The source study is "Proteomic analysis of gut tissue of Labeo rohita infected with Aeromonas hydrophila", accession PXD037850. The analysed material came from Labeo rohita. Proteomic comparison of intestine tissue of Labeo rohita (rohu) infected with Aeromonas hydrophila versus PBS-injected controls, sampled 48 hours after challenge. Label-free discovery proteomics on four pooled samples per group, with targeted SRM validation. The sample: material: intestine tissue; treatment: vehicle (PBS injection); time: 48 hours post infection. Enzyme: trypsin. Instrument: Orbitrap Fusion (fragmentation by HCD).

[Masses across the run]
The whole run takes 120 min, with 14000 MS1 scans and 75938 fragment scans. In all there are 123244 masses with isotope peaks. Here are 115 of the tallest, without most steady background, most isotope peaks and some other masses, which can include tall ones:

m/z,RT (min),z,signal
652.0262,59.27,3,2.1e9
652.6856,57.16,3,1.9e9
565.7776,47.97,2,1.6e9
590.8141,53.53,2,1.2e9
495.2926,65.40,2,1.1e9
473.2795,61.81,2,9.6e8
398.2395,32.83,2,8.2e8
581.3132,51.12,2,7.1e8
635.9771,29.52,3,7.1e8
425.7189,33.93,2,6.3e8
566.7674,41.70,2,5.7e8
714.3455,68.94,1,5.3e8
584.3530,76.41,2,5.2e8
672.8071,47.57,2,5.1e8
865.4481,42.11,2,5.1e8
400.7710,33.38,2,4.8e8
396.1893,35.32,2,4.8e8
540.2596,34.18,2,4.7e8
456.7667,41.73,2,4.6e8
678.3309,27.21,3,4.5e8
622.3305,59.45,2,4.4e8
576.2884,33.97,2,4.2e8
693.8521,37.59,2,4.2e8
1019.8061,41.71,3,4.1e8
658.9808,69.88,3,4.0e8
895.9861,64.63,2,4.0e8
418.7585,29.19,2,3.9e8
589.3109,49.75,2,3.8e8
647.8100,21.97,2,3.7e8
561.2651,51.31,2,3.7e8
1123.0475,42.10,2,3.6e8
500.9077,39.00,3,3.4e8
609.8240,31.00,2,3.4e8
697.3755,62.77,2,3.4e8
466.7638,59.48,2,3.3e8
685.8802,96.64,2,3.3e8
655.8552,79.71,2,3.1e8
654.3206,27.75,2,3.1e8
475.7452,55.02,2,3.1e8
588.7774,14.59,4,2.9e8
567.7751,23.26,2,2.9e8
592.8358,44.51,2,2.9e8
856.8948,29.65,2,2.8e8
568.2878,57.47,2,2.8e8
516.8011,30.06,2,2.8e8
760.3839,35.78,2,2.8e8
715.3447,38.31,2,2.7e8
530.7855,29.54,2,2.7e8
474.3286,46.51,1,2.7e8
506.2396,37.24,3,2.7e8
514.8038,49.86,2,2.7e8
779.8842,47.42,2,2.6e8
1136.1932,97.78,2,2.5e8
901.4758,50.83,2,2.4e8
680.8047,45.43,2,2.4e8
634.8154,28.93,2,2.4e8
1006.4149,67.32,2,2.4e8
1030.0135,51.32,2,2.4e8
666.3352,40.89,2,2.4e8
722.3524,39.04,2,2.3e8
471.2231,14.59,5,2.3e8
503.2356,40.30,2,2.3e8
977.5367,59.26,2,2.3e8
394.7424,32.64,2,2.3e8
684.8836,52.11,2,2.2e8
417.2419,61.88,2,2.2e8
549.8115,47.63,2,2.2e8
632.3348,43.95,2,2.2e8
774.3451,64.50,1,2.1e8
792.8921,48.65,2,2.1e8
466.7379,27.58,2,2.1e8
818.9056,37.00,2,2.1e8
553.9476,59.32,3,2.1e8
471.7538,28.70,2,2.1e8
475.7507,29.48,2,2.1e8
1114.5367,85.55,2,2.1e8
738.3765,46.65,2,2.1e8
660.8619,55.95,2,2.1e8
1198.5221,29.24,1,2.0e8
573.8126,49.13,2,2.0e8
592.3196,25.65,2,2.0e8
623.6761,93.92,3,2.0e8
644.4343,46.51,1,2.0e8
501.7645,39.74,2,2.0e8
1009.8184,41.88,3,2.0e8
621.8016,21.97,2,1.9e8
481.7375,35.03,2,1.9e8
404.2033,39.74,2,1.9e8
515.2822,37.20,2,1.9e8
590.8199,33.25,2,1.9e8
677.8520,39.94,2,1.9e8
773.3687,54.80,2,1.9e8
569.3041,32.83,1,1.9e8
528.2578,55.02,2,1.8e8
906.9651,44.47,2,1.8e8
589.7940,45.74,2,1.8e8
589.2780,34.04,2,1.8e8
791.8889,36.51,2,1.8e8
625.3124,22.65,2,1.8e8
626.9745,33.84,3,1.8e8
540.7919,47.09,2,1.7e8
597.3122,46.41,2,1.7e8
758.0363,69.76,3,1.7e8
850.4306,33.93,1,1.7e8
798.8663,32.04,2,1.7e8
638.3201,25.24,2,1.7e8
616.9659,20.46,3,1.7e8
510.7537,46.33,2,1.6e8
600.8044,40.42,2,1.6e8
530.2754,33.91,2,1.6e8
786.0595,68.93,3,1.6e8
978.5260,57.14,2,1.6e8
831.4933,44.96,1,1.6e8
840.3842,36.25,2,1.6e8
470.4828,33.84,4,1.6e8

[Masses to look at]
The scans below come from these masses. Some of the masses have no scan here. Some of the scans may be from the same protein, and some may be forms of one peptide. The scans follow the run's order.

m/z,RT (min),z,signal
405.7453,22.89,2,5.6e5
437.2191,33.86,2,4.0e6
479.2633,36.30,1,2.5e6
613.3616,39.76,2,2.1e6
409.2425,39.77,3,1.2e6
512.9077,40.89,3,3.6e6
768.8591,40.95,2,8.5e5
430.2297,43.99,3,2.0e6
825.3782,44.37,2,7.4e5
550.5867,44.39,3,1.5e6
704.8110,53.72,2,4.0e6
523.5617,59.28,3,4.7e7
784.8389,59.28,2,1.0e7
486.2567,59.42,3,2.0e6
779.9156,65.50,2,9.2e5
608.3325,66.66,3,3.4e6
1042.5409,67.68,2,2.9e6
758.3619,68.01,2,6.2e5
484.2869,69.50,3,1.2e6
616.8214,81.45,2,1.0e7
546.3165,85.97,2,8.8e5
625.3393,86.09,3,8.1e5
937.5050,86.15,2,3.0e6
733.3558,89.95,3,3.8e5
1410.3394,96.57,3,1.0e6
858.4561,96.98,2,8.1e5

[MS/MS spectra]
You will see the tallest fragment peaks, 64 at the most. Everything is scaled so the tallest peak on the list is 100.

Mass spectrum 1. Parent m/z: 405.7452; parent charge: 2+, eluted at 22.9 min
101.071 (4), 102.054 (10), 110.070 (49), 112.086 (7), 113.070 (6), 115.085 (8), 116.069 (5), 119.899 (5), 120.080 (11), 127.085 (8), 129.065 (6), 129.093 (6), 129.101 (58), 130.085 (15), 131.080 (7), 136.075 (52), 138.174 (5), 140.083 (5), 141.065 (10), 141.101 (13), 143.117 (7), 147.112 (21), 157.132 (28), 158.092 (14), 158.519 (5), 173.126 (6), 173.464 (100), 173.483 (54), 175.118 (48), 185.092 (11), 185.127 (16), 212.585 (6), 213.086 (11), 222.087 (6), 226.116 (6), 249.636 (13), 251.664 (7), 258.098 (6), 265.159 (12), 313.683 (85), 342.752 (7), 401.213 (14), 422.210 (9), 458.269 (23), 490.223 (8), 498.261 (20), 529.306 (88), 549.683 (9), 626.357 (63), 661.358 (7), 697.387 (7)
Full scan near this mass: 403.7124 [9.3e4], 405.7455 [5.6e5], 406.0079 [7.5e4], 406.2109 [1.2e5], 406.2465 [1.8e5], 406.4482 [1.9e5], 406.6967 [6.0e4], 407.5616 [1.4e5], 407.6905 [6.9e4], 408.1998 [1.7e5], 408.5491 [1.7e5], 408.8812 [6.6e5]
Possible sequences: unassigned

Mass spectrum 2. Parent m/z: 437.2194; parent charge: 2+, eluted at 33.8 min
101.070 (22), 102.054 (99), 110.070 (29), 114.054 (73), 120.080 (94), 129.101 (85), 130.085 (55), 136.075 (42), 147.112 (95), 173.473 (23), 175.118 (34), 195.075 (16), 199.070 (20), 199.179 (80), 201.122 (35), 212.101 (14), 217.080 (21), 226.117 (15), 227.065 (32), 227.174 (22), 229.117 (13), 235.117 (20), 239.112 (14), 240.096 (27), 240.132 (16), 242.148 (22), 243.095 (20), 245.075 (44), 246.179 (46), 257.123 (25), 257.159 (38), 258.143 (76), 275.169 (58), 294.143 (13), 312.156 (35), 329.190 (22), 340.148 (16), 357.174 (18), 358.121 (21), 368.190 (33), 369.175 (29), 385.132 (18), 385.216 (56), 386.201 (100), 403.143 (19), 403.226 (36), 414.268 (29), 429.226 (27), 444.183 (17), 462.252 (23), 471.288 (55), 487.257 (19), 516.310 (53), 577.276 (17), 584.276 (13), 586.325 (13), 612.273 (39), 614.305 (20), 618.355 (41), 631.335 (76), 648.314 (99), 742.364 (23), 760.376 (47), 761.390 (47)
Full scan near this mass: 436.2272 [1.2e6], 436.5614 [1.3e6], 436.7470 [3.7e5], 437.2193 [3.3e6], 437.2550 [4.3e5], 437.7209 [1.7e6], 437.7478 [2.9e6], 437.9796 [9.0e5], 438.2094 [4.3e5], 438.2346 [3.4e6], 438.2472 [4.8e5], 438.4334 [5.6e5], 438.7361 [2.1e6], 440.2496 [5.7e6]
Possible sequences:
- [+42.0106]-AEDIQQK (99%)
From: Cytochrome c oxidase subunit (ROHU_021220, A0A498N177)
Annotated peaks: 147.112: y1+; 275.169: y2+; 403.226: y3+; 516.310: y4+; 631.335: y5+; 760.376: y6+; 114.054: b1+; 243.095: b2+; 358.121: b3+; 129.101: y1-H2O+; 130.085: y1-NH3+; 257.159: y2-H2O+; 258.143: y2-NH3+; 385.216: y3-H2O+; 386.201: y3-NH3+; 614.305: y5-NH3+; 742.364: y6-H2O+; 357.174: DIQ internal; 101.070: imm. Q; 102.054: imm. E

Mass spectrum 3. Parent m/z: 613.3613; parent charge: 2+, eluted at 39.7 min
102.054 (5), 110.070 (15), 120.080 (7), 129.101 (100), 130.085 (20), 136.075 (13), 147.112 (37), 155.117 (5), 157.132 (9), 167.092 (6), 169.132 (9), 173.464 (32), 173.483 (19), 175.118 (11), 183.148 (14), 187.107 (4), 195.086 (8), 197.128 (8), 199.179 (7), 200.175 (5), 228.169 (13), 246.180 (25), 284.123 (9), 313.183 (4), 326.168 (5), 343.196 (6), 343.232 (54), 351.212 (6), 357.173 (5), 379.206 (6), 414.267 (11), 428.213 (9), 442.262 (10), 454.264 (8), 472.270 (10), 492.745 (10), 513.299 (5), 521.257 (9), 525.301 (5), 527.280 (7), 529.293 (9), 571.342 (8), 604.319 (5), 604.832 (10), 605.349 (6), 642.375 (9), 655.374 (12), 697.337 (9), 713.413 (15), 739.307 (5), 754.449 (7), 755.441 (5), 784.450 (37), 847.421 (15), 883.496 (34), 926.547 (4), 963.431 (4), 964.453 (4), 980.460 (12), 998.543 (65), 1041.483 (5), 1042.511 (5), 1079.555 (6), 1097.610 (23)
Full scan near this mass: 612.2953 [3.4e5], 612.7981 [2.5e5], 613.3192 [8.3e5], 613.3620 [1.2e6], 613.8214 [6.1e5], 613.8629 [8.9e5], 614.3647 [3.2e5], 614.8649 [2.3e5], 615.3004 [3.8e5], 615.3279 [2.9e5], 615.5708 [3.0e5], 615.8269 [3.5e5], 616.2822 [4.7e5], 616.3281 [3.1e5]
Possible sequences:
- KVDVAAAVEPVK (99%)
From: Cytochrome b-c1 complex subunit 2, mitochondrial (H4Q32_016828, A0ABQ8MA21)
Annotated peaks: 147.112: y1+; 246.180: y2+; 343.232: y3+; 472.270: y4+; 571.342: y5+; 642.375: y6+; 713.413: y7+; 784.450: y8+; 998.543: y10+; 1097.610: y11+; 228.169: b2+; 343.196: b3+; 442.262: b4+; 513.299: b5+; 655.374: b7+; 754.449: b8+; 129.101: y1-H2O+; 130.085: y1-NH3+; 454.264: y4-H2O+; 313.183: y6-NH3++; 326.168: b3-NH3+; 200.175: a2+; 414.267: a4+; 169.132: PV-CO internal; 197.128: PV internal; 357.173: DVAA internal; 102.054: imm. E
Probable second peptide in the scan: ALGHGFNPADVK [z=2] - 379.206: b4+; 529.293: y5+; 697.337: b7+; 847.421: y8+

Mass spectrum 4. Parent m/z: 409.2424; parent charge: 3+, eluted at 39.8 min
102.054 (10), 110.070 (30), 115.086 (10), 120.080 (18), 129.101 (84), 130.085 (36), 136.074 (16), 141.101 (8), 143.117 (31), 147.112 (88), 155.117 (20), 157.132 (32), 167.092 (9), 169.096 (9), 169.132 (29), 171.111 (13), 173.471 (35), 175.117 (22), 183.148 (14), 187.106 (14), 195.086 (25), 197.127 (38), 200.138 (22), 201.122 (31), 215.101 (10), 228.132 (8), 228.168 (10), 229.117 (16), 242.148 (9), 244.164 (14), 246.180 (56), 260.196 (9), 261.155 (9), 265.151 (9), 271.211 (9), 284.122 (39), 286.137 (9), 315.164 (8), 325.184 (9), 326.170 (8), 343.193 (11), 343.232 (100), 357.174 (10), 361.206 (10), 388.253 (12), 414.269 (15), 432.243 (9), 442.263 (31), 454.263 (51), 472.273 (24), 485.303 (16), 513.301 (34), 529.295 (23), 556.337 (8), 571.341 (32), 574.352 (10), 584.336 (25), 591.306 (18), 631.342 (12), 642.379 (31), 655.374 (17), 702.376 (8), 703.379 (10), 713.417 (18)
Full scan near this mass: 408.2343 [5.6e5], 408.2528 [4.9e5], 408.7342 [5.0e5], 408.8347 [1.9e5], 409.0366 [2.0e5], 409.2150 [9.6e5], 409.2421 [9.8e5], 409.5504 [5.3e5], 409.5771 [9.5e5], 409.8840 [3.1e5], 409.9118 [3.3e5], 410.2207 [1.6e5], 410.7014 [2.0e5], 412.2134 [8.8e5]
Same neutral mass as scan 3, in a different charge state and at about the same time. Shared peaks include that scan's b7+, y1+, y2+, y3+, y4+, y5+, y6+ and y7+.
Possible sequences:
- KVDVAAAVEPVK (99%)
From: Cytochrome b-c1 complex subunit 2, mitochondrial (H4Q32_016828, A0ABQ8MA21)
Annotated peaks: 147.112: y1+; 246.180: y2+; 343.232: y3+; 472.273: y4+; 571.341: y5+; 642.379: y6+; 713.417: y7+; 228.168: b2+; 343.193: b3+; 442.263: b4+; 513.301: b5+; 584.336: b6+; 655.374: b7+; 129.101: y1-H2O+; 130.085: y1-NH3+; 454.263: y4-H2O+; 325.184: b3-H2O+; 326.170: b3-NH3+; 414.269: a4+; 485.303: a5+; 143.117: VA-CO internal; 169.132: PV-CO internal; 171.111: VA internal; 187.106: VD-CO internal; 197.127: PV internal; 201.122: VE-CO internal; 215.101: VD internal; 229.117: VE internal; 286.137: DVA internal; 357.174: DVAA internal; 102.054: imm. E
Probable second peptide in the scan: ALGHGFNPADVK [z=3] - 242.148: b3+; 361.206: y3+; 432.243: y4+; 529.295: y5+

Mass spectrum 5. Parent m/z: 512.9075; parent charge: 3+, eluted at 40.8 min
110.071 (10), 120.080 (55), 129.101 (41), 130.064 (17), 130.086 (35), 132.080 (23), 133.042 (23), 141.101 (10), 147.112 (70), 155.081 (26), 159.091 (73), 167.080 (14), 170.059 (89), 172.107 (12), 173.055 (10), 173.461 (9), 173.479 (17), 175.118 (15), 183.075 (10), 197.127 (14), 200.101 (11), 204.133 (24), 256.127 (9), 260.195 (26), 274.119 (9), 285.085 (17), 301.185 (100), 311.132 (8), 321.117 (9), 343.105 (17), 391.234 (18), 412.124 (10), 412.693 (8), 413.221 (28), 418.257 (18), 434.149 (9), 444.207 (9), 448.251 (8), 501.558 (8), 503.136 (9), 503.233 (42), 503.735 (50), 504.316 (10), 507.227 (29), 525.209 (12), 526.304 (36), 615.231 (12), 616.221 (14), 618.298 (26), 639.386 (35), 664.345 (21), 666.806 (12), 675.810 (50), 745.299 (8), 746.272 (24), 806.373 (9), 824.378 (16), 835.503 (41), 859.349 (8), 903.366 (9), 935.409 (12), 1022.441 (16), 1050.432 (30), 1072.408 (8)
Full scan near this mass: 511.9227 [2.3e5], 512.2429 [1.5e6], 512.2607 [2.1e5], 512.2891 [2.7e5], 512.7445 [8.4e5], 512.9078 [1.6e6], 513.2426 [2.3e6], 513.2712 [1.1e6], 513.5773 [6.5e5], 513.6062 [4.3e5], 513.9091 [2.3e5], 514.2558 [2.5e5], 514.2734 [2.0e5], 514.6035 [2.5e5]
Possible sequences:
- WDTQREDGTFPGK (99%)
From: Cytochrome c oxidase subunit (ROHU_021220, A0A498N177)
Annotated peaks: 147.112: y1+; 204.133: y2+; 301.185: y3+; 448.251: y4+; 618.298: y11++; 675.810: y12++; 129.101: y1-H2O+; 130.086: y1-NH3+; 666.806: y12-H2O++; 274.119: a2+; 507.227: precursor-NH3+++; 120.080: imm. F; 159.091: imm. W

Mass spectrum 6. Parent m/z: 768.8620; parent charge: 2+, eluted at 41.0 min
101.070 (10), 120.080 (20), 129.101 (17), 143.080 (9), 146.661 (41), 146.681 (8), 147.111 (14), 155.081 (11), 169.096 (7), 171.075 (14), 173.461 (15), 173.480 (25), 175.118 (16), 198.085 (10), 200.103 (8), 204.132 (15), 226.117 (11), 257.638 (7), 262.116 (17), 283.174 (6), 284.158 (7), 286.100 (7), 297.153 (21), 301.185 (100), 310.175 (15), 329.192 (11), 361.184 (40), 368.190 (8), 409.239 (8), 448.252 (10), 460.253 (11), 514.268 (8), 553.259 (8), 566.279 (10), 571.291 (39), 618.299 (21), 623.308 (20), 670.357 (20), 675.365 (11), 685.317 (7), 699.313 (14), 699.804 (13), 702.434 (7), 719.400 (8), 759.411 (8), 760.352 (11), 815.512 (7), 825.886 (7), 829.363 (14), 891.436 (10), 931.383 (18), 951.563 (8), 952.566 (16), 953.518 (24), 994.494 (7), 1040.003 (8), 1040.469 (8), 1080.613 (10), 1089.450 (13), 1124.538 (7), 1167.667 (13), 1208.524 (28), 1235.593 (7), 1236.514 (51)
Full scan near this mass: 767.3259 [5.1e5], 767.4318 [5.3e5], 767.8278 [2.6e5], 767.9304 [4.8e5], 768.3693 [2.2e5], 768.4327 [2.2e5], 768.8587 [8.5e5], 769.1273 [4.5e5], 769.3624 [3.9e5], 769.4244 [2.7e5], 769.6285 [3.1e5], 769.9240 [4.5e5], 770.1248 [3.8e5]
Same neutral mass as scan 5, in a different charge state and at about the same time. The peaks in common include that scan's y1+, y2+, y3+, y4+ and y11++.
Possible sequences:
- WDTQREDGTFPGK (90%)
From: Cytochrome c oxidase subunit (ROHU_021220, A0A498N177)
Annotated peaks: 147.111: y1+; 204.132: y2+; 301.185: y3+; 448.252: y4+; 1235.593: y11+; 618.299: y11++; 931.383: b7+; 1089.450: b9+; 1236.514: b10+; 129.101: y1-H2O+; 283.174: y3-H2O+; 284.158: y3-NH3+; 1208.524: a10+; 101.070: imm. Q; 120.080: imm. F

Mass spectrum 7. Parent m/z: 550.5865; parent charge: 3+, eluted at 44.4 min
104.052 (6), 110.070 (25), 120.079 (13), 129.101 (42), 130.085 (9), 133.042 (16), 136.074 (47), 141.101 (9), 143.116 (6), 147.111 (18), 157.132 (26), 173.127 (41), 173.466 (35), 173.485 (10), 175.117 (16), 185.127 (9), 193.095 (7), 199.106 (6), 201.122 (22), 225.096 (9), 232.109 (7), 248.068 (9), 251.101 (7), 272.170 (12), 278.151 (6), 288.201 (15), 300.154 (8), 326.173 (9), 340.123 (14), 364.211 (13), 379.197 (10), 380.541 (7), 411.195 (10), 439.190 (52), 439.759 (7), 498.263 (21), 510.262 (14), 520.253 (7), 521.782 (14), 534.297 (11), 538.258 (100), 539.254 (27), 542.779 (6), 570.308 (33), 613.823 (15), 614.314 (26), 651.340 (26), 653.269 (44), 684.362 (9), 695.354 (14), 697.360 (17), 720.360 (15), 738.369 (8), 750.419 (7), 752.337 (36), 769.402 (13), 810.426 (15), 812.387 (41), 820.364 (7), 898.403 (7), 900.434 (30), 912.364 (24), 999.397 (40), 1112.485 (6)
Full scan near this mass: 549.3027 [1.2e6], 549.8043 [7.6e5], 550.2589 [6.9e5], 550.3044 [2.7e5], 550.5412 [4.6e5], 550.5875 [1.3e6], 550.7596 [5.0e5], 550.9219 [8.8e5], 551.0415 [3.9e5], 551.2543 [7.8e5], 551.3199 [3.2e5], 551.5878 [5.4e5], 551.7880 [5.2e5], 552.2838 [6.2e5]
Possible sequences:
- HSDVVLSC[+57.0215]VNC[+57.0215]TMK (99%)
From: Reticulon (ROHU_013432, A0A498L7M8)
Annotated peaks: 147.111: y1+; 278.151: y2+; 379.197: y3+; 653.269: y5+; 752.337: y6+; 912.364: y7+; 999.397: y8+; 1112.485: y9+; 225.096: b2+; 340.123: b3+; 439.190: b4+; 538.258: b5+; 651.340: b6+; 326.173: b6++; 738.369: b7+; 898.403: b8+; 129.101: y1-H2O+; 130.085: y1-NH3+; 720.360: b7-H2O+; 411.195: a4+; 510.262: a5+; 104.052: imm. M; 110.070: imm. H; 133.042: imm. C(cam)

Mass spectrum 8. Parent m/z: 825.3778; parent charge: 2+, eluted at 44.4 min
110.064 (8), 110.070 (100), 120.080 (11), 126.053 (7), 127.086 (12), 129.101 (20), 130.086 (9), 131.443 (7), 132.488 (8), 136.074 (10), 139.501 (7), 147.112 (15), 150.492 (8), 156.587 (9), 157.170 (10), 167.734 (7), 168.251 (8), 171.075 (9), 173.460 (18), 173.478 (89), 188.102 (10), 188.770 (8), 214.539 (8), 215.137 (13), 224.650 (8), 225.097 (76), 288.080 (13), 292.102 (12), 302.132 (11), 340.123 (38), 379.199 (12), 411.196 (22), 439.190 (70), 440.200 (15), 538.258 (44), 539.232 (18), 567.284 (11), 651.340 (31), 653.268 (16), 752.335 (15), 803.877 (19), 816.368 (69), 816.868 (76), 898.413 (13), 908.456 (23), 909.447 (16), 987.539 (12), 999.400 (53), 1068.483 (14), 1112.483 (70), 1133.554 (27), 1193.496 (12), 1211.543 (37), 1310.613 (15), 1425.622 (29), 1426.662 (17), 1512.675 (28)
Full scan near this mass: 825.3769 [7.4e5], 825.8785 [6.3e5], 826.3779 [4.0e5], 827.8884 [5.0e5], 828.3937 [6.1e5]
Same neutral mass as scan 7, in a different charge state and at about the same time. The peaks in common include that scan's b5+, b6+, y1+, y3+, y5+, y6+, y8+ and y9+.
Possible sequences:
- HSDVVLSC[+57.0215]VNC[+57.0215]TMK (99%)
From: Reticulon (ROHU_013432, A0A498L7M8)
Annotated peaks: 147.112: y1+; 379.199: y3+; 539.232: y4+; 653.268: y5+; 752.335: y6+; 999.400: y8+; 1112.483: y9+; 1211.543: y10+; 1310.613: y11+; 1512.675: y13+; 225.097: b2+; 340.123: b3+; 439.190: b4+; 538.258: b5+; 651.340: b6+; 129.101: y1-H2O+; 130.086: y1-NH3+; 411.196: a4+; 816.368: precursor-H2O++; 302.132: SDV internal; 110.070: imm. H; 816.868: precursor-H2O++ iso1

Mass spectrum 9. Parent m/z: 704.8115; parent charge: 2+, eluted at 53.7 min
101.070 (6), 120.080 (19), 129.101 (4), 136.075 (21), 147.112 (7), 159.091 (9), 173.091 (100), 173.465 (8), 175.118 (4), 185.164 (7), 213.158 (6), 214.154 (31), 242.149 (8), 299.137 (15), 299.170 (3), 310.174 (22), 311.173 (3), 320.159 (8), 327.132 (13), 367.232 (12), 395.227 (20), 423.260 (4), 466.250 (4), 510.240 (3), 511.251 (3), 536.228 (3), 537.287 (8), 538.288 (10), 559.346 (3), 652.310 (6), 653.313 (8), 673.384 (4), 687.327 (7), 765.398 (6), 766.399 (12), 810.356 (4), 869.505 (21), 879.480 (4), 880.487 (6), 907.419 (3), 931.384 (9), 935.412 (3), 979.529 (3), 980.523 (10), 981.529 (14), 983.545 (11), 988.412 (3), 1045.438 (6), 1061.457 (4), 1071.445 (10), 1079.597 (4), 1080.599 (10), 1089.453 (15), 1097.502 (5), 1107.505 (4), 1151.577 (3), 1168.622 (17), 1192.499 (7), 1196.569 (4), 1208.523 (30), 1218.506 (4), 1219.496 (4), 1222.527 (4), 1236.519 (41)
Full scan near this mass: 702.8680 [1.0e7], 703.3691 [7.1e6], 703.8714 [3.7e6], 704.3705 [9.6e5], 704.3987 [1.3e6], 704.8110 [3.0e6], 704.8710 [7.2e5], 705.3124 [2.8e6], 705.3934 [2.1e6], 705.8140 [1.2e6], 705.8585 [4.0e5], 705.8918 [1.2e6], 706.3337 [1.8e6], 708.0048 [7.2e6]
Against scan 6, the neutral mass is about 128.10 Da lighter. The peaks in common include scan 6's b7+, b9+ and b10+. Shifted by that mass: that scan's y4+ to 320.159 (y3+ here), y11+ to 1107.505 (y10+ here).
Possible sequences:
- WDTQREDGTFPG (99%)
From: Cytochrome c oxidase subunit (ROHU_021220, A0A498N177)
Annotated peaks: 173.091: y2+; 320.159: y3+; 1107.505: y10+; 1222.527: y11+; 931.384: b7+; 988.412: b8+; 1089.453: b9+; 1236.519: b10+; 1071.445: b9-H2O+; 536.228: b9-H2O++; 1218.506: b10-H2O+; 1219.496: b10-NH3+; 1061.457: a9+; 1208.523: a10+; 101.070: imm. Q; 120.080: imm. F; 159.091: imm. W

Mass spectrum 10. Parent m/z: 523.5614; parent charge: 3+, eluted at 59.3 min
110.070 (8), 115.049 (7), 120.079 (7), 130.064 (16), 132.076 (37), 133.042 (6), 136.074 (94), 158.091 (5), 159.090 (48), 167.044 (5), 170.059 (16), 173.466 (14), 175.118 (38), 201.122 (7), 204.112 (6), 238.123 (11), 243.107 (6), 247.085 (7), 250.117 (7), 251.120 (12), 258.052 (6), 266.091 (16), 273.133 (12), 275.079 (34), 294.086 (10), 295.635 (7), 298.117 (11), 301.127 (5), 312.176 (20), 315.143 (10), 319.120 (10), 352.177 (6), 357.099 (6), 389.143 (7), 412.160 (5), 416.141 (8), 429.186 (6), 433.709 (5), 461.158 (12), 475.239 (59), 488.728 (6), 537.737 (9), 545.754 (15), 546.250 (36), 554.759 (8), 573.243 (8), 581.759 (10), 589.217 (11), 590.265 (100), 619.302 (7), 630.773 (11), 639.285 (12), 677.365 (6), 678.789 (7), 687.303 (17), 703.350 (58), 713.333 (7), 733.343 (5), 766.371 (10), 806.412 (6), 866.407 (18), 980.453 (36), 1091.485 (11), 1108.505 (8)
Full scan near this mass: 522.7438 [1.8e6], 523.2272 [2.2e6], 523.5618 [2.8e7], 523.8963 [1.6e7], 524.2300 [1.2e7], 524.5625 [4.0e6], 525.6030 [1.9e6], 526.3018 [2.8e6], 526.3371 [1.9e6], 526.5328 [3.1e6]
Possible sequences:
- NC[+57.0215]WQNYLDYHR (99%)
From: Cytochrome c oxidase subunit (ROHU_021220, A0A498N177)
Annotated peaks: 175.118: y1+; 312.176: y2+; 475.239: y3+; 238.123: y3++; 590.265: y4+; 295.635: y4++; 703.350: y5+; 352.177: y5++; 866.407: y6+; 433.709: y6++; 980.453: y7+; 1108.505: y8+; 554.759: y8++; 275.079: b2+; 461.158: b3+; 589.217: b4+; 158.091: y1-NH3+; 573.243: y4-NH3+; 1091.485: y8-NH3+; 545.754: y8-H2O++; 546.250: y8-NH3++; 639.285: y9-NH3++; 258.052: b2-NH3+; 247.085: a2+; 243.107: QN internal; 273.133: YH-CO internal; 301.127: YH internal; 315.143: WQ internal; 429.186: WQN internal; 110.070: imm. H; 133.042: imm. C(cam); 136.074: imm. Y; 159.090: imm. W

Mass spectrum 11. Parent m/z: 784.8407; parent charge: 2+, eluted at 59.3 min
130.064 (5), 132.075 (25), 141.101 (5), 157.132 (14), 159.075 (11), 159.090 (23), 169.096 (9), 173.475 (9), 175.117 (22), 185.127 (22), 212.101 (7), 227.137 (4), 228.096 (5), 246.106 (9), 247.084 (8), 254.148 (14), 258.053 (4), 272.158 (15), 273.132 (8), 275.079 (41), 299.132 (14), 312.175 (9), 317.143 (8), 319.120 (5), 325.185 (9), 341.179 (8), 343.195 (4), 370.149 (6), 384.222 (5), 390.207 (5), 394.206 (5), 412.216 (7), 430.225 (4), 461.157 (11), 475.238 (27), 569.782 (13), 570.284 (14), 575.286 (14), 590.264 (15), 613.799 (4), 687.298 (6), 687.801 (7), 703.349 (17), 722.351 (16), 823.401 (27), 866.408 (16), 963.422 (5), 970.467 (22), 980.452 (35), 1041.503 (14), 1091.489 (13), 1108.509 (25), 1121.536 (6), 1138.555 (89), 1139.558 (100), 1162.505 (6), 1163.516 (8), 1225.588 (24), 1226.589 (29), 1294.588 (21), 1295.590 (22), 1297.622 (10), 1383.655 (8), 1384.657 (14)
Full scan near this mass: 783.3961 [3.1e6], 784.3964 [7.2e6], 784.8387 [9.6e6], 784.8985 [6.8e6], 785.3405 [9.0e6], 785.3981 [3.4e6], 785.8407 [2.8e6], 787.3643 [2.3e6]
Same neutral mass as scan 10, in a different charge state and at about the same time. Shared peaks include scan 10's y1+, y2+, y3+, y4+, y5+, y6+, y7+ and y8+.
Possible sequences:
- NC[+57.0215]WQNYLDYHR (99%)
From: Cytochrome c oxidase subunit (ROHU_021220, A0A498N177)
Annotated peaks: 175.117: y1+; 312.175: y2+; 475.238: y3+; 590.264: y4+; 703.349: y5+; 866.408: y6+; 980.452: y7+; 1108.509: y8+; 1294.588: y9+; 275.079: b2+; 461.157: b3+; 963.422: y7-NH3+; 1091.489: y8-NH3+; 258.053: b2-NH3+; 247.084: a2+; 159.090: imm. W; 1295.590: y9+ iso1

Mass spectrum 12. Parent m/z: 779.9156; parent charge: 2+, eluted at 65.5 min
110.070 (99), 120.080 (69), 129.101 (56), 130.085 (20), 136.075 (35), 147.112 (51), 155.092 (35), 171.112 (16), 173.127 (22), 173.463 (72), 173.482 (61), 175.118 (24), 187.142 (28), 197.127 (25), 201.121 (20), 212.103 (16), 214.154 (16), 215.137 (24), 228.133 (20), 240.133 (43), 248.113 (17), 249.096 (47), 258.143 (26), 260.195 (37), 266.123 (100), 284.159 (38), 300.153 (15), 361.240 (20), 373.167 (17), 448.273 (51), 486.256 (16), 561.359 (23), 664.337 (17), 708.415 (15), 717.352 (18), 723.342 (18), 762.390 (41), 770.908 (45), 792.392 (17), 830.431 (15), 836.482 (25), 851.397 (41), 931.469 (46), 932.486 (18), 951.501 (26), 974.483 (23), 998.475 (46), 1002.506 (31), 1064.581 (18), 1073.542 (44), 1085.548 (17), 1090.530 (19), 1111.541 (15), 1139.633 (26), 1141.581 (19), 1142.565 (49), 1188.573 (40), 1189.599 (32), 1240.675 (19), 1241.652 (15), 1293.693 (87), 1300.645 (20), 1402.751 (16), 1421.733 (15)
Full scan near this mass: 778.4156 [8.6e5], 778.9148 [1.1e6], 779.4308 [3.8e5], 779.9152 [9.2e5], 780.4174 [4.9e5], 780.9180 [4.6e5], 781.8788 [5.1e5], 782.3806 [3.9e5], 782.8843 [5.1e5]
Possible sequences:
- HQTQIDQFISTLK (99%)
From: Reticulon (ROHU_013432, A0A498L7M8)
Annotated peaks: 147.112: y1+; 260.195: y2+; 361.240: y3+; 448.273: y4+; 561.359: y5+; 708.415: y6+; 836.482: y7+; 951.501: y8+; 1064.581: y9+; 1293.693: y11+; 1421.733: y12+; 266.123: b2+; 723.342: b6+; 851.397: b7+; 998.475: b8+; 1111.541: b9+; 129.101: y1-H2O+; 130.085: y1-NH3+; 248.113: b2-H2O+; 249.096: b2-NH3+; 770.908: precursor-H2O++; 173.127: IS-CO internal; 187.142: TL-CO internal; 197.127: TL-H2O internal; 201.121: IS internal; 215.137: TL internal; 110.070: imm. H; 120.080: imm. F

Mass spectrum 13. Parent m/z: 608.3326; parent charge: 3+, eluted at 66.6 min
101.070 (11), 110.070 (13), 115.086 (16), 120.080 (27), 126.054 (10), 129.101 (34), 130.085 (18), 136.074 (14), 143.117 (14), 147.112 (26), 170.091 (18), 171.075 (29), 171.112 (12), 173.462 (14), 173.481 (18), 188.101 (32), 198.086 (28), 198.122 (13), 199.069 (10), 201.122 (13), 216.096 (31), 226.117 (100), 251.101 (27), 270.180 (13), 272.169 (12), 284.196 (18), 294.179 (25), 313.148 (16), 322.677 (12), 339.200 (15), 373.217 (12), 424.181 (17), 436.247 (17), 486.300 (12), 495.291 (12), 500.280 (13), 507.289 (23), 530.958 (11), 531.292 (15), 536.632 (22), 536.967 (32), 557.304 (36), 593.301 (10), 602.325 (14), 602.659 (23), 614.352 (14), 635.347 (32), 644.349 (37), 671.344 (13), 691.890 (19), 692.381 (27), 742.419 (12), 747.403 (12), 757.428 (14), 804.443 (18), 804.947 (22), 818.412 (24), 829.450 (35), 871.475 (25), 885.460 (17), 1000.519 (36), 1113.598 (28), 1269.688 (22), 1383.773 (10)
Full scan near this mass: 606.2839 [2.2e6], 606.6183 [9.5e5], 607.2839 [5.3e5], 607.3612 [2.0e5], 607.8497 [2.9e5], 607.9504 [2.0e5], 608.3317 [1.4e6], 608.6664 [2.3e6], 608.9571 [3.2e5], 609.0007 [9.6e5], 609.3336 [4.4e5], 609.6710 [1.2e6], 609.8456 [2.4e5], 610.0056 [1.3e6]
Possible sequences:
- QSPQIGVIENLHAAAFK (99%)
From: Cytochrome b-c1 complex subunit 2, mitochondrial (H4Q32_016828, A0ABQ8MA21)
Annotated peaks: 147.112: y1+; 294.179: y2+; 507.289: y5+; 644.349: y6+; 322.677: y6++; 757.428: y7+; 871.475: y8+; 1000.519: y9+; 1113.598: y10+; 557.304: y10++; 1269.688: y12+; 635.347: y12++; 691.890: y13++; 804.443: y15++; 536.632: y15+++; 216.096: b2+; 313.148: b3+; 129.101: y1-H2O+; 130.085: y1-NH3+; 747.403: y14-NH3++; 198.086: b2-H2O+; 199.069: b2-NH3+; 424.181: b4-NH3+; 593.301: b6-H2O+; 101.070: a1+; 188.101: a2+; 602.325: precursor-H2O+++; 143.117: IG-CO internal; 171.112: IG internal; 198.122: PQ-CO internal; 226.117: PQ internal; 270.180: IGV internal; 339.200: PQI internal; 495.291: PQIGV internal; 110.070: imm. H; 120.080: imm. F; 536.967: y15+++ iso1; 602.659: precursor-H2O+++ iso1; 804.947: y15++ iso1

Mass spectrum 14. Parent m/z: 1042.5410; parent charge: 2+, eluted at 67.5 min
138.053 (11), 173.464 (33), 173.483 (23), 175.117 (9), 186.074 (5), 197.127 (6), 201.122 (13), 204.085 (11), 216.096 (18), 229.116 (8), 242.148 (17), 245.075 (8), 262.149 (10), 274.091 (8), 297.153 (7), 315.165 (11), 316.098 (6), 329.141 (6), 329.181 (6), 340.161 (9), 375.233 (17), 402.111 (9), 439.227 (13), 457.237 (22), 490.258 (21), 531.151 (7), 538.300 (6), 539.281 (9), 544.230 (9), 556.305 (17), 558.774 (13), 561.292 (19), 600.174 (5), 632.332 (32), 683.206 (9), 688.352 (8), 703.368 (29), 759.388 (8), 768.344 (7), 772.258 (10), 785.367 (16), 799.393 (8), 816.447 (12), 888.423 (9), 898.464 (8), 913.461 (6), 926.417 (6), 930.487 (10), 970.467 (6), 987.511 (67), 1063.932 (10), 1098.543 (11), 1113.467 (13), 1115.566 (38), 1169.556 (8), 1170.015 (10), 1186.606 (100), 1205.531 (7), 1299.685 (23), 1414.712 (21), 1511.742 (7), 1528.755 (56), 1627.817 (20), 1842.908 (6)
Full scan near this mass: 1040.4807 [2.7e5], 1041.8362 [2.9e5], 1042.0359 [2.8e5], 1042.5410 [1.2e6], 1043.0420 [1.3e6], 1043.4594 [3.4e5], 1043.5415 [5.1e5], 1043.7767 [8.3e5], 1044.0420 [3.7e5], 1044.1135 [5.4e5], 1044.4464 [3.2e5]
Possible sequences:
- AAVSQVNDIAQGNLAAADLSR (99%)
From: Cytochrome b-c1 complex subunit 2, mitochondrial (H4Q32_016828, A0ABQ8MA21)
Annotated peaks: 175.117: y1+; 262.149: y2+; 375.233: y3+; 490.258: y4+; 561.292: y5+; 632.332: y6+; 703.368: y7+; 816.447: y8+; 930.487: y9+; 987.511: y10+; 1115.566: y11+; 1186.606: y12+; 1299.685: y13+; 1414.712: y14+; 1528.755: y15+; 1627.817: y16+; 1842.908: y18+; 242.148: b3+; 329.181: b4+; 457.237: b5+; 556.305: b6+; 785.367: b8+; 898.464: b9+; 913.461: y9-NH3+; 1098.543: y11-NH3+; 1511.742: y15-NH3+; 439.227: b5-H2O+; 538.300: b6-H2O+; 539.281: b6-NH3+; 768.344: b8-NH3+; 201.122: LS internal; 216.096: SQ internal; 229.116: DI internal; 297.153: VSQ-H2O internal; 315.165: VSQ internal; 329.141: VND internal

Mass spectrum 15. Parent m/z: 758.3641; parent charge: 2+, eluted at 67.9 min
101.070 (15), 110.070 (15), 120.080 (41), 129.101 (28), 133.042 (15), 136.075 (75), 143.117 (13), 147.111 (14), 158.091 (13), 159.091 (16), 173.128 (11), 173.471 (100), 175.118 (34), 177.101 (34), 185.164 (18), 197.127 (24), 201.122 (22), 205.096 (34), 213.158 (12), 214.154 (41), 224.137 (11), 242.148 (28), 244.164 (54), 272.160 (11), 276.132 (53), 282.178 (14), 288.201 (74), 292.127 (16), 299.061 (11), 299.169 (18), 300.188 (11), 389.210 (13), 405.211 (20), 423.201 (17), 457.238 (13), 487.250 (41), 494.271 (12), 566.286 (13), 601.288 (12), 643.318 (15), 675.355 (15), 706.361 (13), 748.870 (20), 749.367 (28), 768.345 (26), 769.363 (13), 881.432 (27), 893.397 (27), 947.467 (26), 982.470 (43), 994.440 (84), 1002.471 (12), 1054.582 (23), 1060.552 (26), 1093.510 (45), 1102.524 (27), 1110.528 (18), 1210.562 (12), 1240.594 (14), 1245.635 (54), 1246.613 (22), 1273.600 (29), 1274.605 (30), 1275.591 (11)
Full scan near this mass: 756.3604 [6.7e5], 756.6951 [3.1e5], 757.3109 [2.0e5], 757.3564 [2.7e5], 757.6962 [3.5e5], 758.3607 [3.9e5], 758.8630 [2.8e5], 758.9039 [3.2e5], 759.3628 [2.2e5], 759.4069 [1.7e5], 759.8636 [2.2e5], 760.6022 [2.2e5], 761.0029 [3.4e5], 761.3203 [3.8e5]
Possible sequences:
- GFAFVTYENPGDAK (90%)
From: Rho guanine nucleotide exchange factor 6 (H4Q32_020846, A0ABQ8M3P7)
Annotated peaks: 147.111: y1+; 487.250: y5+; 601.288: y6+; 893.397: y8+; 994.440: y9+; 1093.510: y10+; 1240.594: y11+; 205.096: b2+; 276.132: b3+; 423.201: b4+; 129.101: y1-H2O+; 201.122: y2-NH3+; 177.101: a2+; 120.080: imm. F; 136.075: imm. Y
Probable second peptide in the scan: QLYQTLSDYDIR [z=2] - 175.118: y1+; 242.148: b2+; 288.201: y2+; 405.211: b3+; 566.286: y4+; 768.345: y6+; 881.432: y7+; 1273.600: y10+

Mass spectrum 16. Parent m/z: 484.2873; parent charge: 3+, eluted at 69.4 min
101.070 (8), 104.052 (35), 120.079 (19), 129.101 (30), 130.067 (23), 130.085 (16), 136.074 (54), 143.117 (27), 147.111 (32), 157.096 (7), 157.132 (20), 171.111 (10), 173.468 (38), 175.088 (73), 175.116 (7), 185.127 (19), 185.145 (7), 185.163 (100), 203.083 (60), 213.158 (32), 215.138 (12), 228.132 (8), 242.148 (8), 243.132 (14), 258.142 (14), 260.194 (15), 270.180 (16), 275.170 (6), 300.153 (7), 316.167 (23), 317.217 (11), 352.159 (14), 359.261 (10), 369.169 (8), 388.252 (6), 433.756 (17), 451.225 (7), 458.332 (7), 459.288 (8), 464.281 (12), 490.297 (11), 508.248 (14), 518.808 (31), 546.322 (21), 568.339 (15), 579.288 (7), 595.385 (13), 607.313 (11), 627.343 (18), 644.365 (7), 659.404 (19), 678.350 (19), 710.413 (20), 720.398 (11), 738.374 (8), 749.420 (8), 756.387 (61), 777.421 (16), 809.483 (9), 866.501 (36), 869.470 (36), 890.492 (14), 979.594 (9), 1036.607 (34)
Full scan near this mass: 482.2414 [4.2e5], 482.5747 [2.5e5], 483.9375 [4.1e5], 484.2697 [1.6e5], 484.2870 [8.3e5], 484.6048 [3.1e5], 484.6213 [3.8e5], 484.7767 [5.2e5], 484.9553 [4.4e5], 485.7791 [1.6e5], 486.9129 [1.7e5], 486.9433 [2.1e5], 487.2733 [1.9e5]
Possible sequences:
- MALVGLGVDHVVLK (99%)
From: Cytochrome b-c1 complex subunit 2, mitochondrial (H4Q32_016828, A0ABQ8MA21)
Annotated peaks: 147.111: y1+; 260.194: y2+; 359.261: y3+; 458.332: y4+; 595.385: y5+; 710.413: y6+; 809.483: y7+; 866.501: y8+; 433.756: y8++; 979.594: y9+; 490.297: y9++; 1036.607: y10+; 518.808: y10++; 568.339: y11++; 203.083: b2+; 316.167: b3+; 129.101: y1-H2O+; 130.085: y1-NH3+; 175.088: a2+; 228.132: GLG internal; 270.180: LVG internal; 352.159: VDH internal; 451.225: VDHV internal; 104.052: imm. M

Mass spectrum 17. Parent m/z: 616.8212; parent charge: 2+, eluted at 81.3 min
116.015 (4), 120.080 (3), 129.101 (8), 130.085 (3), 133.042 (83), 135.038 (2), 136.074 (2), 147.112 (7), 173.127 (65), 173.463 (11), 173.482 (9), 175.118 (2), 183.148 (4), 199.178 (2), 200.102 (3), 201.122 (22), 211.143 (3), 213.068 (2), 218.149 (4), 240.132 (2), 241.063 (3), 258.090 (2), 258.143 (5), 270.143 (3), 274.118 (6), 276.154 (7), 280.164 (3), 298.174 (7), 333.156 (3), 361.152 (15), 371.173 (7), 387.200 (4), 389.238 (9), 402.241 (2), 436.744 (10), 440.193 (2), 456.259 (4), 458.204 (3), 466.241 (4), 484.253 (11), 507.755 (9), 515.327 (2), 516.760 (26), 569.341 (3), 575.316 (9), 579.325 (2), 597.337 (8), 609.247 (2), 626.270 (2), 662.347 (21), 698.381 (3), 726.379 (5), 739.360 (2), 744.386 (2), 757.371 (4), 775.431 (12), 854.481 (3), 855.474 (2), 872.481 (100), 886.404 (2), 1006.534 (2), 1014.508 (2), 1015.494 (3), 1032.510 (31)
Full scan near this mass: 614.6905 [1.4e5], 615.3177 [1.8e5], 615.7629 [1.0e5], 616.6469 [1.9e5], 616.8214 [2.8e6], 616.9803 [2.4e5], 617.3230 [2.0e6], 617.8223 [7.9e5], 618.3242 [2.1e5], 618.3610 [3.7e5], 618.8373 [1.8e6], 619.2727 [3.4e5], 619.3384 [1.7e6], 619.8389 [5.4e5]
Possible sequences:
- SLC[+57.0215]PLSWIEK (99%)
From: Cytochrome c oxidase subunit (ROHU_021220, A0A498N177)
Annotated peaks: 147.112: y1+; 276.154: y2+; 389.238: y3+; 575.316: y4+; 662.347: y5+; 775.431: y6+; 872.481: y7+; 436.744: y7++; 1032.510: y8+; 516.760: y8++; 201.122: b2+; 361.152: b3+; 458.204: b4+; 129.101: y1-H2O+; 130.085: y1-NH3+; 258.143: y2-H2O+; 1014.508: y8-H2O+; 1015.494: y8-NH3+; 507.755: y8-H2O++; 440.193: b4-H2O+; 173.127: a2+; 333.156: a3+; 183.148: PL-CO internal; 211.143: PL internal; 258.090: C[+57.0215]P internal; 274.118: LC[+57.0215] internal; 280.164: PLS-H2O internal; 298.174: PLS internal; 371.173: LC[+57.0215]P internal; 387.200: LSW internal; 484.253: LC[+57.0215]PL internal; 597.337: PLSWI internal; 726.379: PLSWIE internal; 133.042: imm. C(cam)

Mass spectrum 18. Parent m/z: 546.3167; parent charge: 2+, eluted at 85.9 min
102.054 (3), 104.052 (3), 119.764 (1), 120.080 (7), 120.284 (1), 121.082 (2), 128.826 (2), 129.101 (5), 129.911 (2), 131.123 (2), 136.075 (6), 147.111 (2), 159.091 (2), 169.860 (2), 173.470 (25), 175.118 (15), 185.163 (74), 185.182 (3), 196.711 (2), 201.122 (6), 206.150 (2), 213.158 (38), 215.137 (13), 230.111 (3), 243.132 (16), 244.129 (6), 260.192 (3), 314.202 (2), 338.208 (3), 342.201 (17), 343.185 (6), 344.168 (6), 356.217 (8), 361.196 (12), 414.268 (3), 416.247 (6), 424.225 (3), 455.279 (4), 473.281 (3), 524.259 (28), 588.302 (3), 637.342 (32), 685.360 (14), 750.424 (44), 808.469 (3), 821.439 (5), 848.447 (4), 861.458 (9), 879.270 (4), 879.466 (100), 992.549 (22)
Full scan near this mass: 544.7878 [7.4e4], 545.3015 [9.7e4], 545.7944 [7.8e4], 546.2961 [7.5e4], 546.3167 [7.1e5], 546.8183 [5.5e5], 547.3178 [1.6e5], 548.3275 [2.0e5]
Possible sequences:
- VLELLYWR (99%)
From: Reticulon (ROHU_013432, A0A498L7M8)
Annotated peaks: 175.118: y1+; 361.196: y2+; 524.259: y3+; 637.342: y4+; 750.424: y5+; 879.466: y6+; 992.549: y7+; 213.158: b2+; 342.201: b3+; 455.279: b4+; 343.185: y2-H2O+; 344.168: y2-NH3+; 861.458: y6-H2O+; 185.163: a2+; 314.202: a3+; 215.137: LE-CO internal; 243.132: LE internal; 356.217: LEL internal; 102.054: imm. E; 136.075: imm. Y; 159.091: imm. W

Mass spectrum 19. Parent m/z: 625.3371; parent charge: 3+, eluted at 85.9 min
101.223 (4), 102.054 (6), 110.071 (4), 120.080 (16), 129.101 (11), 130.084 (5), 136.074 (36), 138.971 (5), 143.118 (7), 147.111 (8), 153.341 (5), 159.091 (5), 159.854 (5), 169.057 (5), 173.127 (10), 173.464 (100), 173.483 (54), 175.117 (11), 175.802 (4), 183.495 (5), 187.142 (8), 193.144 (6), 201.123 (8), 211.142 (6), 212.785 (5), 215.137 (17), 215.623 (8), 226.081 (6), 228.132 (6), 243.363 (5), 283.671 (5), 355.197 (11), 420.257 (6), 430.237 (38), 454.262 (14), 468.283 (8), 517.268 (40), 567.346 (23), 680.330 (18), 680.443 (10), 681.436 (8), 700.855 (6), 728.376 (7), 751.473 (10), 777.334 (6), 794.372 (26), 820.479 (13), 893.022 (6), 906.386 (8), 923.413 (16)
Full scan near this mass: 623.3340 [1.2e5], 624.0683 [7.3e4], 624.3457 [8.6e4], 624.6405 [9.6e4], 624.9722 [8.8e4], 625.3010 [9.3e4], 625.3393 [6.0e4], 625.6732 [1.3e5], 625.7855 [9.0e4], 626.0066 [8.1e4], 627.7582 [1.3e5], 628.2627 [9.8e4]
Possible sequences:
- LPSGLVIASLENYSPASR (99%)
From: Cytochrome b-c1 complex subunit 2, mitochondrial (H4Q32_016828, A0ABQ8MA21)
Annotated peaks: 175.117: y1+; 430.237: y4+; 215.623: y4++; 517.268: y5+; 680.330: y6+; 794.372: y7+; 923.413: y8+; 211.142: b2+; 355.197: b4+; 468.283: b5+; 567.346: b6+; 751.473: b8+; 777.334: y7-NH3+; 906.386: y8-NH3+; 820.479: b9-H2O+; 173.127: SL-CO internal; 201.123: SL internal; 454.262: PSGLV internal; 102.054: imm. E; 136.074: imm. Y

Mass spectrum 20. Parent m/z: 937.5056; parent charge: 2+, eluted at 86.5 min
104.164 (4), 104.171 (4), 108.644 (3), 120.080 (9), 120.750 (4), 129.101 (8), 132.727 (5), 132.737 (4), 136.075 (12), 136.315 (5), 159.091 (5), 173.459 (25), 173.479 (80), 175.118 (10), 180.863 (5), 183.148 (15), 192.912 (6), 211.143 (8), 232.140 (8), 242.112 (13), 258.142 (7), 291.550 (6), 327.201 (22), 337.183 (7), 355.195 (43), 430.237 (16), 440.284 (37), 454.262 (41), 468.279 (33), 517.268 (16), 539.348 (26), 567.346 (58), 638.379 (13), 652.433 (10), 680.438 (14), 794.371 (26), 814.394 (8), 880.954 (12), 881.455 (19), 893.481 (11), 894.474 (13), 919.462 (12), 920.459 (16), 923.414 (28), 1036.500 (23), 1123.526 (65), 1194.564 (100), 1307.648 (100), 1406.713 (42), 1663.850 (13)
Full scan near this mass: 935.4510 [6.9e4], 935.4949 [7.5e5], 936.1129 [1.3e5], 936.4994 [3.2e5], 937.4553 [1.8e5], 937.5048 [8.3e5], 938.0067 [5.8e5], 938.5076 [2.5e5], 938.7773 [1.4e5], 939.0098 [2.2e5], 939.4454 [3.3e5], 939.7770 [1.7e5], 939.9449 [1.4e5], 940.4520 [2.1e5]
Same neutral mass as scan 19, in a different charge state. The peaks in common include that scan's b4+, b5+, b6+, y1+, y4+, y5+, y7+ and y8+.
Possible sequences:
- LPSGLVIASLENYSPASR (99%)
From: Cytochrome b-c1 complex subunit 2, mitochondrial (H4Q32_016828, A0ABQ8MA21)
Annotated peaks: 175.118: y1+; 430.237: y4+; 517.268: y5+; 794.371: y7+; 923.414: y8+; 1036.500: y9+; 1123.526: y10+; 1194.564: y11+; 1307.648: y12+; 1406.713: y13+; 1663.850: y16+; 880.954: y17++; 211.143: b2+; 355.195: b4+; 468.279: b5+; 567.346: b6+; 337.183: b4-H2O+; 183.148: a2+; 327.201: a4+; 440.284: a5+; 539.348: a6+; 242.112: PSG internal; 258.142: SGL internal; 454.262: PSGLV internal; 136.075: imm. Y; 881.455: y17++ iso1

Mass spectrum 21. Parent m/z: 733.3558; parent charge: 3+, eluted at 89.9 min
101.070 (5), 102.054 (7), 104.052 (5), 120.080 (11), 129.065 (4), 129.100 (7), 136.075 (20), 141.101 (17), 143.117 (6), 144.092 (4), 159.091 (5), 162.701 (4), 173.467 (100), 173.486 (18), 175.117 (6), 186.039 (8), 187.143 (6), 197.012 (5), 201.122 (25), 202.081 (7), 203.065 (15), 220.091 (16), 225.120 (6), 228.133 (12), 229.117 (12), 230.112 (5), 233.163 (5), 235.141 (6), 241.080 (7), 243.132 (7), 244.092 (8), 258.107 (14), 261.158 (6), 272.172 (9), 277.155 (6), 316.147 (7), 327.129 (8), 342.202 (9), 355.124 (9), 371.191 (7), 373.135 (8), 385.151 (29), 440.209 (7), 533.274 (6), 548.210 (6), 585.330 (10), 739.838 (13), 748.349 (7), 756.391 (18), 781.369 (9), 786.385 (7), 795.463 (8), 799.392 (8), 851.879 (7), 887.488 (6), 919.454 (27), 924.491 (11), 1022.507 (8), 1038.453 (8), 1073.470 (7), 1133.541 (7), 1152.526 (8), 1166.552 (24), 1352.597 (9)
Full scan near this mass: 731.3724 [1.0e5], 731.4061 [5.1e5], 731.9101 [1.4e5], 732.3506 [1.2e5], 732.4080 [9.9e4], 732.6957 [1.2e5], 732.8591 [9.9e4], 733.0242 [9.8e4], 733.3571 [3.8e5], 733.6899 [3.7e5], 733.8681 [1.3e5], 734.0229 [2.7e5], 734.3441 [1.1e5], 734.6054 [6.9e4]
Possible sequences: no reliable match

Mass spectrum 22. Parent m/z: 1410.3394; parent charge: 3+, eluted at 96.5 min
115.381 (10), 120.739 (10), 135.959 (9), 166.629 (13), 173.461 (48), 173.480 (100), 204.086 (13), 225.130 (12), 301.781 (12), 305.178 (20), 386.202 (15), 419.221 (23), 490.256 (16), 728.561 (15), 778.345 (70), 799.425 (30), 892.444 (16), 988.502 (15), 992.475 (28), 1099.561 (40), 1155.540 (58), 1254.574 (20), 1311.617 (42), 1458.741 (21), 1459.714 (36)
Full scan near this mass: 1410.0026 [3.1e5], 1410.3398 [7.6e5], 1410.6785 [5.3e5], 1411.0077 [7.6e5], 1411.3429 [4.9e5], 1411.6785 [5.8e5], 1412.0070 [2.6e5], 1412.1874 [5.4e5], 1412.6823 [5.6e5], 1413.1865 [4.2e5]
Possible sequences:
- LSQGISNVTAQPFDASAFNANYTDSGLFGVYTIC[+57.0215]QANSAK picked at isotope +1 (85%)
From: Cytochrome b-c1 complex subunit 2, mitochondrial (H4Q32_016828, A0ABQ8MA21)
Annotated peaks: 305.178: y3+; 419.221: y4+; 490.256: y5+; 778.345: y7+; 992.475: y9+; 1155.540: y10+; 1311.617: y12+; 386.202: b4+; 799.425: b8+; 1099.561: b11+; 1458.741: b14+

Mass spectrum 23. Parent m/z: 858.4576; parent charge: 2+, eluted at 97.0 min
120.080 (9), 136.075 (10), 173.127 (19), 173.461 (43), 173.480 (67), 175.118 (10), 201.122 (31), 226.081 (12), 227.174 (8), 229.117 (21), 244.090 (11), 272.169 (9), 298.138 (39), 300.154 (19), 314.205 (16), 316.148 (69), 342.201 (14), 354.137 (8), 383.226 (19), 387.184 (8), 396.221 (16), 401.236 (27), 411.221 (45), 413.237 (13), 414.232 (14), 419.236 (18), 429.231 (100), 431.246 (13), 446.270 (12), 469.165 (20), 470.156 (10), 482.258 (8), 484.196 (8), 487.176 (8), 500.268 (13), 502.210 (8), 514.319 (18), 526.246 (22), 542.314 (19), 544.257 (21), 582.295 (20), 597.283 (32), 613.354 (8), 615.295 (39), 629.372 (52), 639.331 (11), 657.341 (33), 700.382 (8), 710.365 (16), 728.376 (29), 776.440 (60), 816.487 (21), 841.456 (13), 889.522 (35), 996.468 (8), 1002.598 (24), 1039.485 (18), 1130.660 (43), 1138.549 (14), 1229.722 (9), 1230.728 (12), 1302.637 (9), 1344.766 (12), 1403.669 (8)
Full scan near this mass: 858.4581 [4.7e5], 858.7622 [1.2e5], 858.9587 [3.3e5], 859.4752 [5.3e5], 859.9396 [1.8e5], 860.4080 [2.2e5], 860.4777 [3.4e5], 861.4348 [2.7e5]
Possible sequences:
- ENQDVQLIFPLPFR (50%)
- ENQDVQIIFPLPFR (50%)
From: NLR family CARD domain-containing protein 3 (H4Q32_026136, A0ABQ8L1Q1)
Annotated peaks, assuming the first: 175.118: y1+; 419.236: y3+; 629.372: y5+; 776.440: y6+; 889.522: y7+; 1002.598: y8+; 1130.660: y9+; 1229.722: y10+; 1344.766: y11+; 244.090: b2+; 487.176: b4+; 226.081: b2-H2O+; 354.137: b3-H2O+; 469.165: b4-H2O+; 120.080: imm. F; 1230.728: y10+ iso1

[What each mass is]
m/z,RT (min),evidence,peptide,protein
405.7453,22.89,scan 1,no label,-
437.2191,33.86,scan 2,[+42.0106]-AEDIQQK,Cytochrome c oxidase subunit (A0A498N177)
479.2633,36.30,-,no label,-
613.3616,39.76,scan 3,KVDVAAAVEPVK,"Cytochrome b-c1 complex subunit 2, mitochondrial (A0ABQ8MA21)"
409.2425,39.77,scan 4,KVDVAAAVEPVK,"Cytochrome b-c1 complex subunit 2, mitochondrial (A0ABQ8MA21)"
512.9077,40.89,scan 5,WDTQREDGTFPGK,Cytochrome c oxidase subunit (A0A498N177)
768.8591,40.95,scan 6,WDTQREDGTFPGK,Cytochrome c oxidase subunit (A0A498N177)
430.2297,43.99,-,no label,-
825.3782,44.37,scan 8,HSDVVLSC[+57.0215]VNC[+57.0215]TMK,Reticulon (A0A498L7M8)
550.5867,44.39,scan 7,HSDVVLSC[+57.0215]VNC[+57.0215]TMK,Reticulon (A0A498L7M8)
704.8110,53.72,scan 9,WDTQREDGTFPG,Cytochrome c oxidase subunit (A0A498N177)
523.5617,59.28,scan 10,NC[+57.0215]WQNYLDYHR,Cytochrome c oxidase subunit (A0A498N177)
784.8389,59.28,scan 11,NC[+57.0215]WQNYLDYHR,Cytochrome c oxidase subunit (A0A498N177)
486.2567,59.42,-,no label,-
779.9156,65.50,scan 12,HQTQIDQFISTLK,Reticulon (A0A498L7M8)
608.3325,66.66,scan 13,QSPQIGVIENLHAAAFK,"Cytochrome b-c1 complex subunit 2, mitochondrial (A0ABQ8MA21)"
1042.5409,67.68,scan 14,AAVSQVNDIAQGNLAAADLSR,"Cytochrome b-c1 complex subunit 2, mitochondrial (A0ABQ8MA21)"
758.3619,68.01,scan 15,GFAFVTYENPGDAK,Rho guanine nucleotide exchange factor 6 (A0ABQ8M3P7)
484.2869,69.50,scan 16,MALVGLGVDHVVLK,"Cytochrome b-c1 complex subunit 2, mitochondrial (A0ABQ8MA21)"
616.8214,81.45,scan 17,SLC[+57.0215]PLSWIEK,Cytochrome c oxidase subunit (A0A498N177)
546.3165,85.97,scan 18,VLELLYWR,Reticulon (A0A498L7M8)
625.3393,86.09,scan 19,LPSGLVIASLENYSPASR,"Cytochrome b-c1 complex subunit 2, mitochondrial (A0ABQ8MA21)"
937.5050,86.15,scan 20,LPSGLVIASLENYSPASR,"Cytochrome b-c1 complex subunit 2, mitochondrial (A0ABQ8MA21)"
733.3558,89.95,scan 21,no label,-
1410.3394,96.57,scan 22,LSQGISNVTAQPFDASAFNANYTDSGLFGVYTIC[+57.0215]QANSAK picked at isotope +1,"Cytochrome b-c1 complex subunit 2, mitochondrial (A0ABQ8MA21)"
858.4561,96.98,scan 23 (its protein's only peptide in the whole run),ENQDVQLIFPLPFR (I or L uncertain),NLR family CARD domain-containing protein 3 (A0ABQ8L1Q1) (rests on one peptide)

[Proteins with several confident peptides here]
- Scans 2, 5, 6, 9, 10, 11 and 17: 5 peptides of Cytochrome c oxidase subunit (ROHU_021220, A0A498N177). These scans cover residues 2-8, 29-39 and 63-85 of its 86 residues.
- Scans 3, 4, 13, 14, 16, 19, 20 and 22: 6 peptides of Cytochrome b-c1 complex subunit 2, mitochondrial (H4Q32_016828, A0ABQ8MA21). These scans cover residues 22-33, 65-82, 189-205, 240-253, 331-370 and 375-395 of its 475 residues.
- Scans 7, 8, 12 and 18: 3 peptides of Reticulon (ROHU_013432, A0A498L7M8). These scans cover residues 459-466, 545-558 and 612-624 of its 646 residues.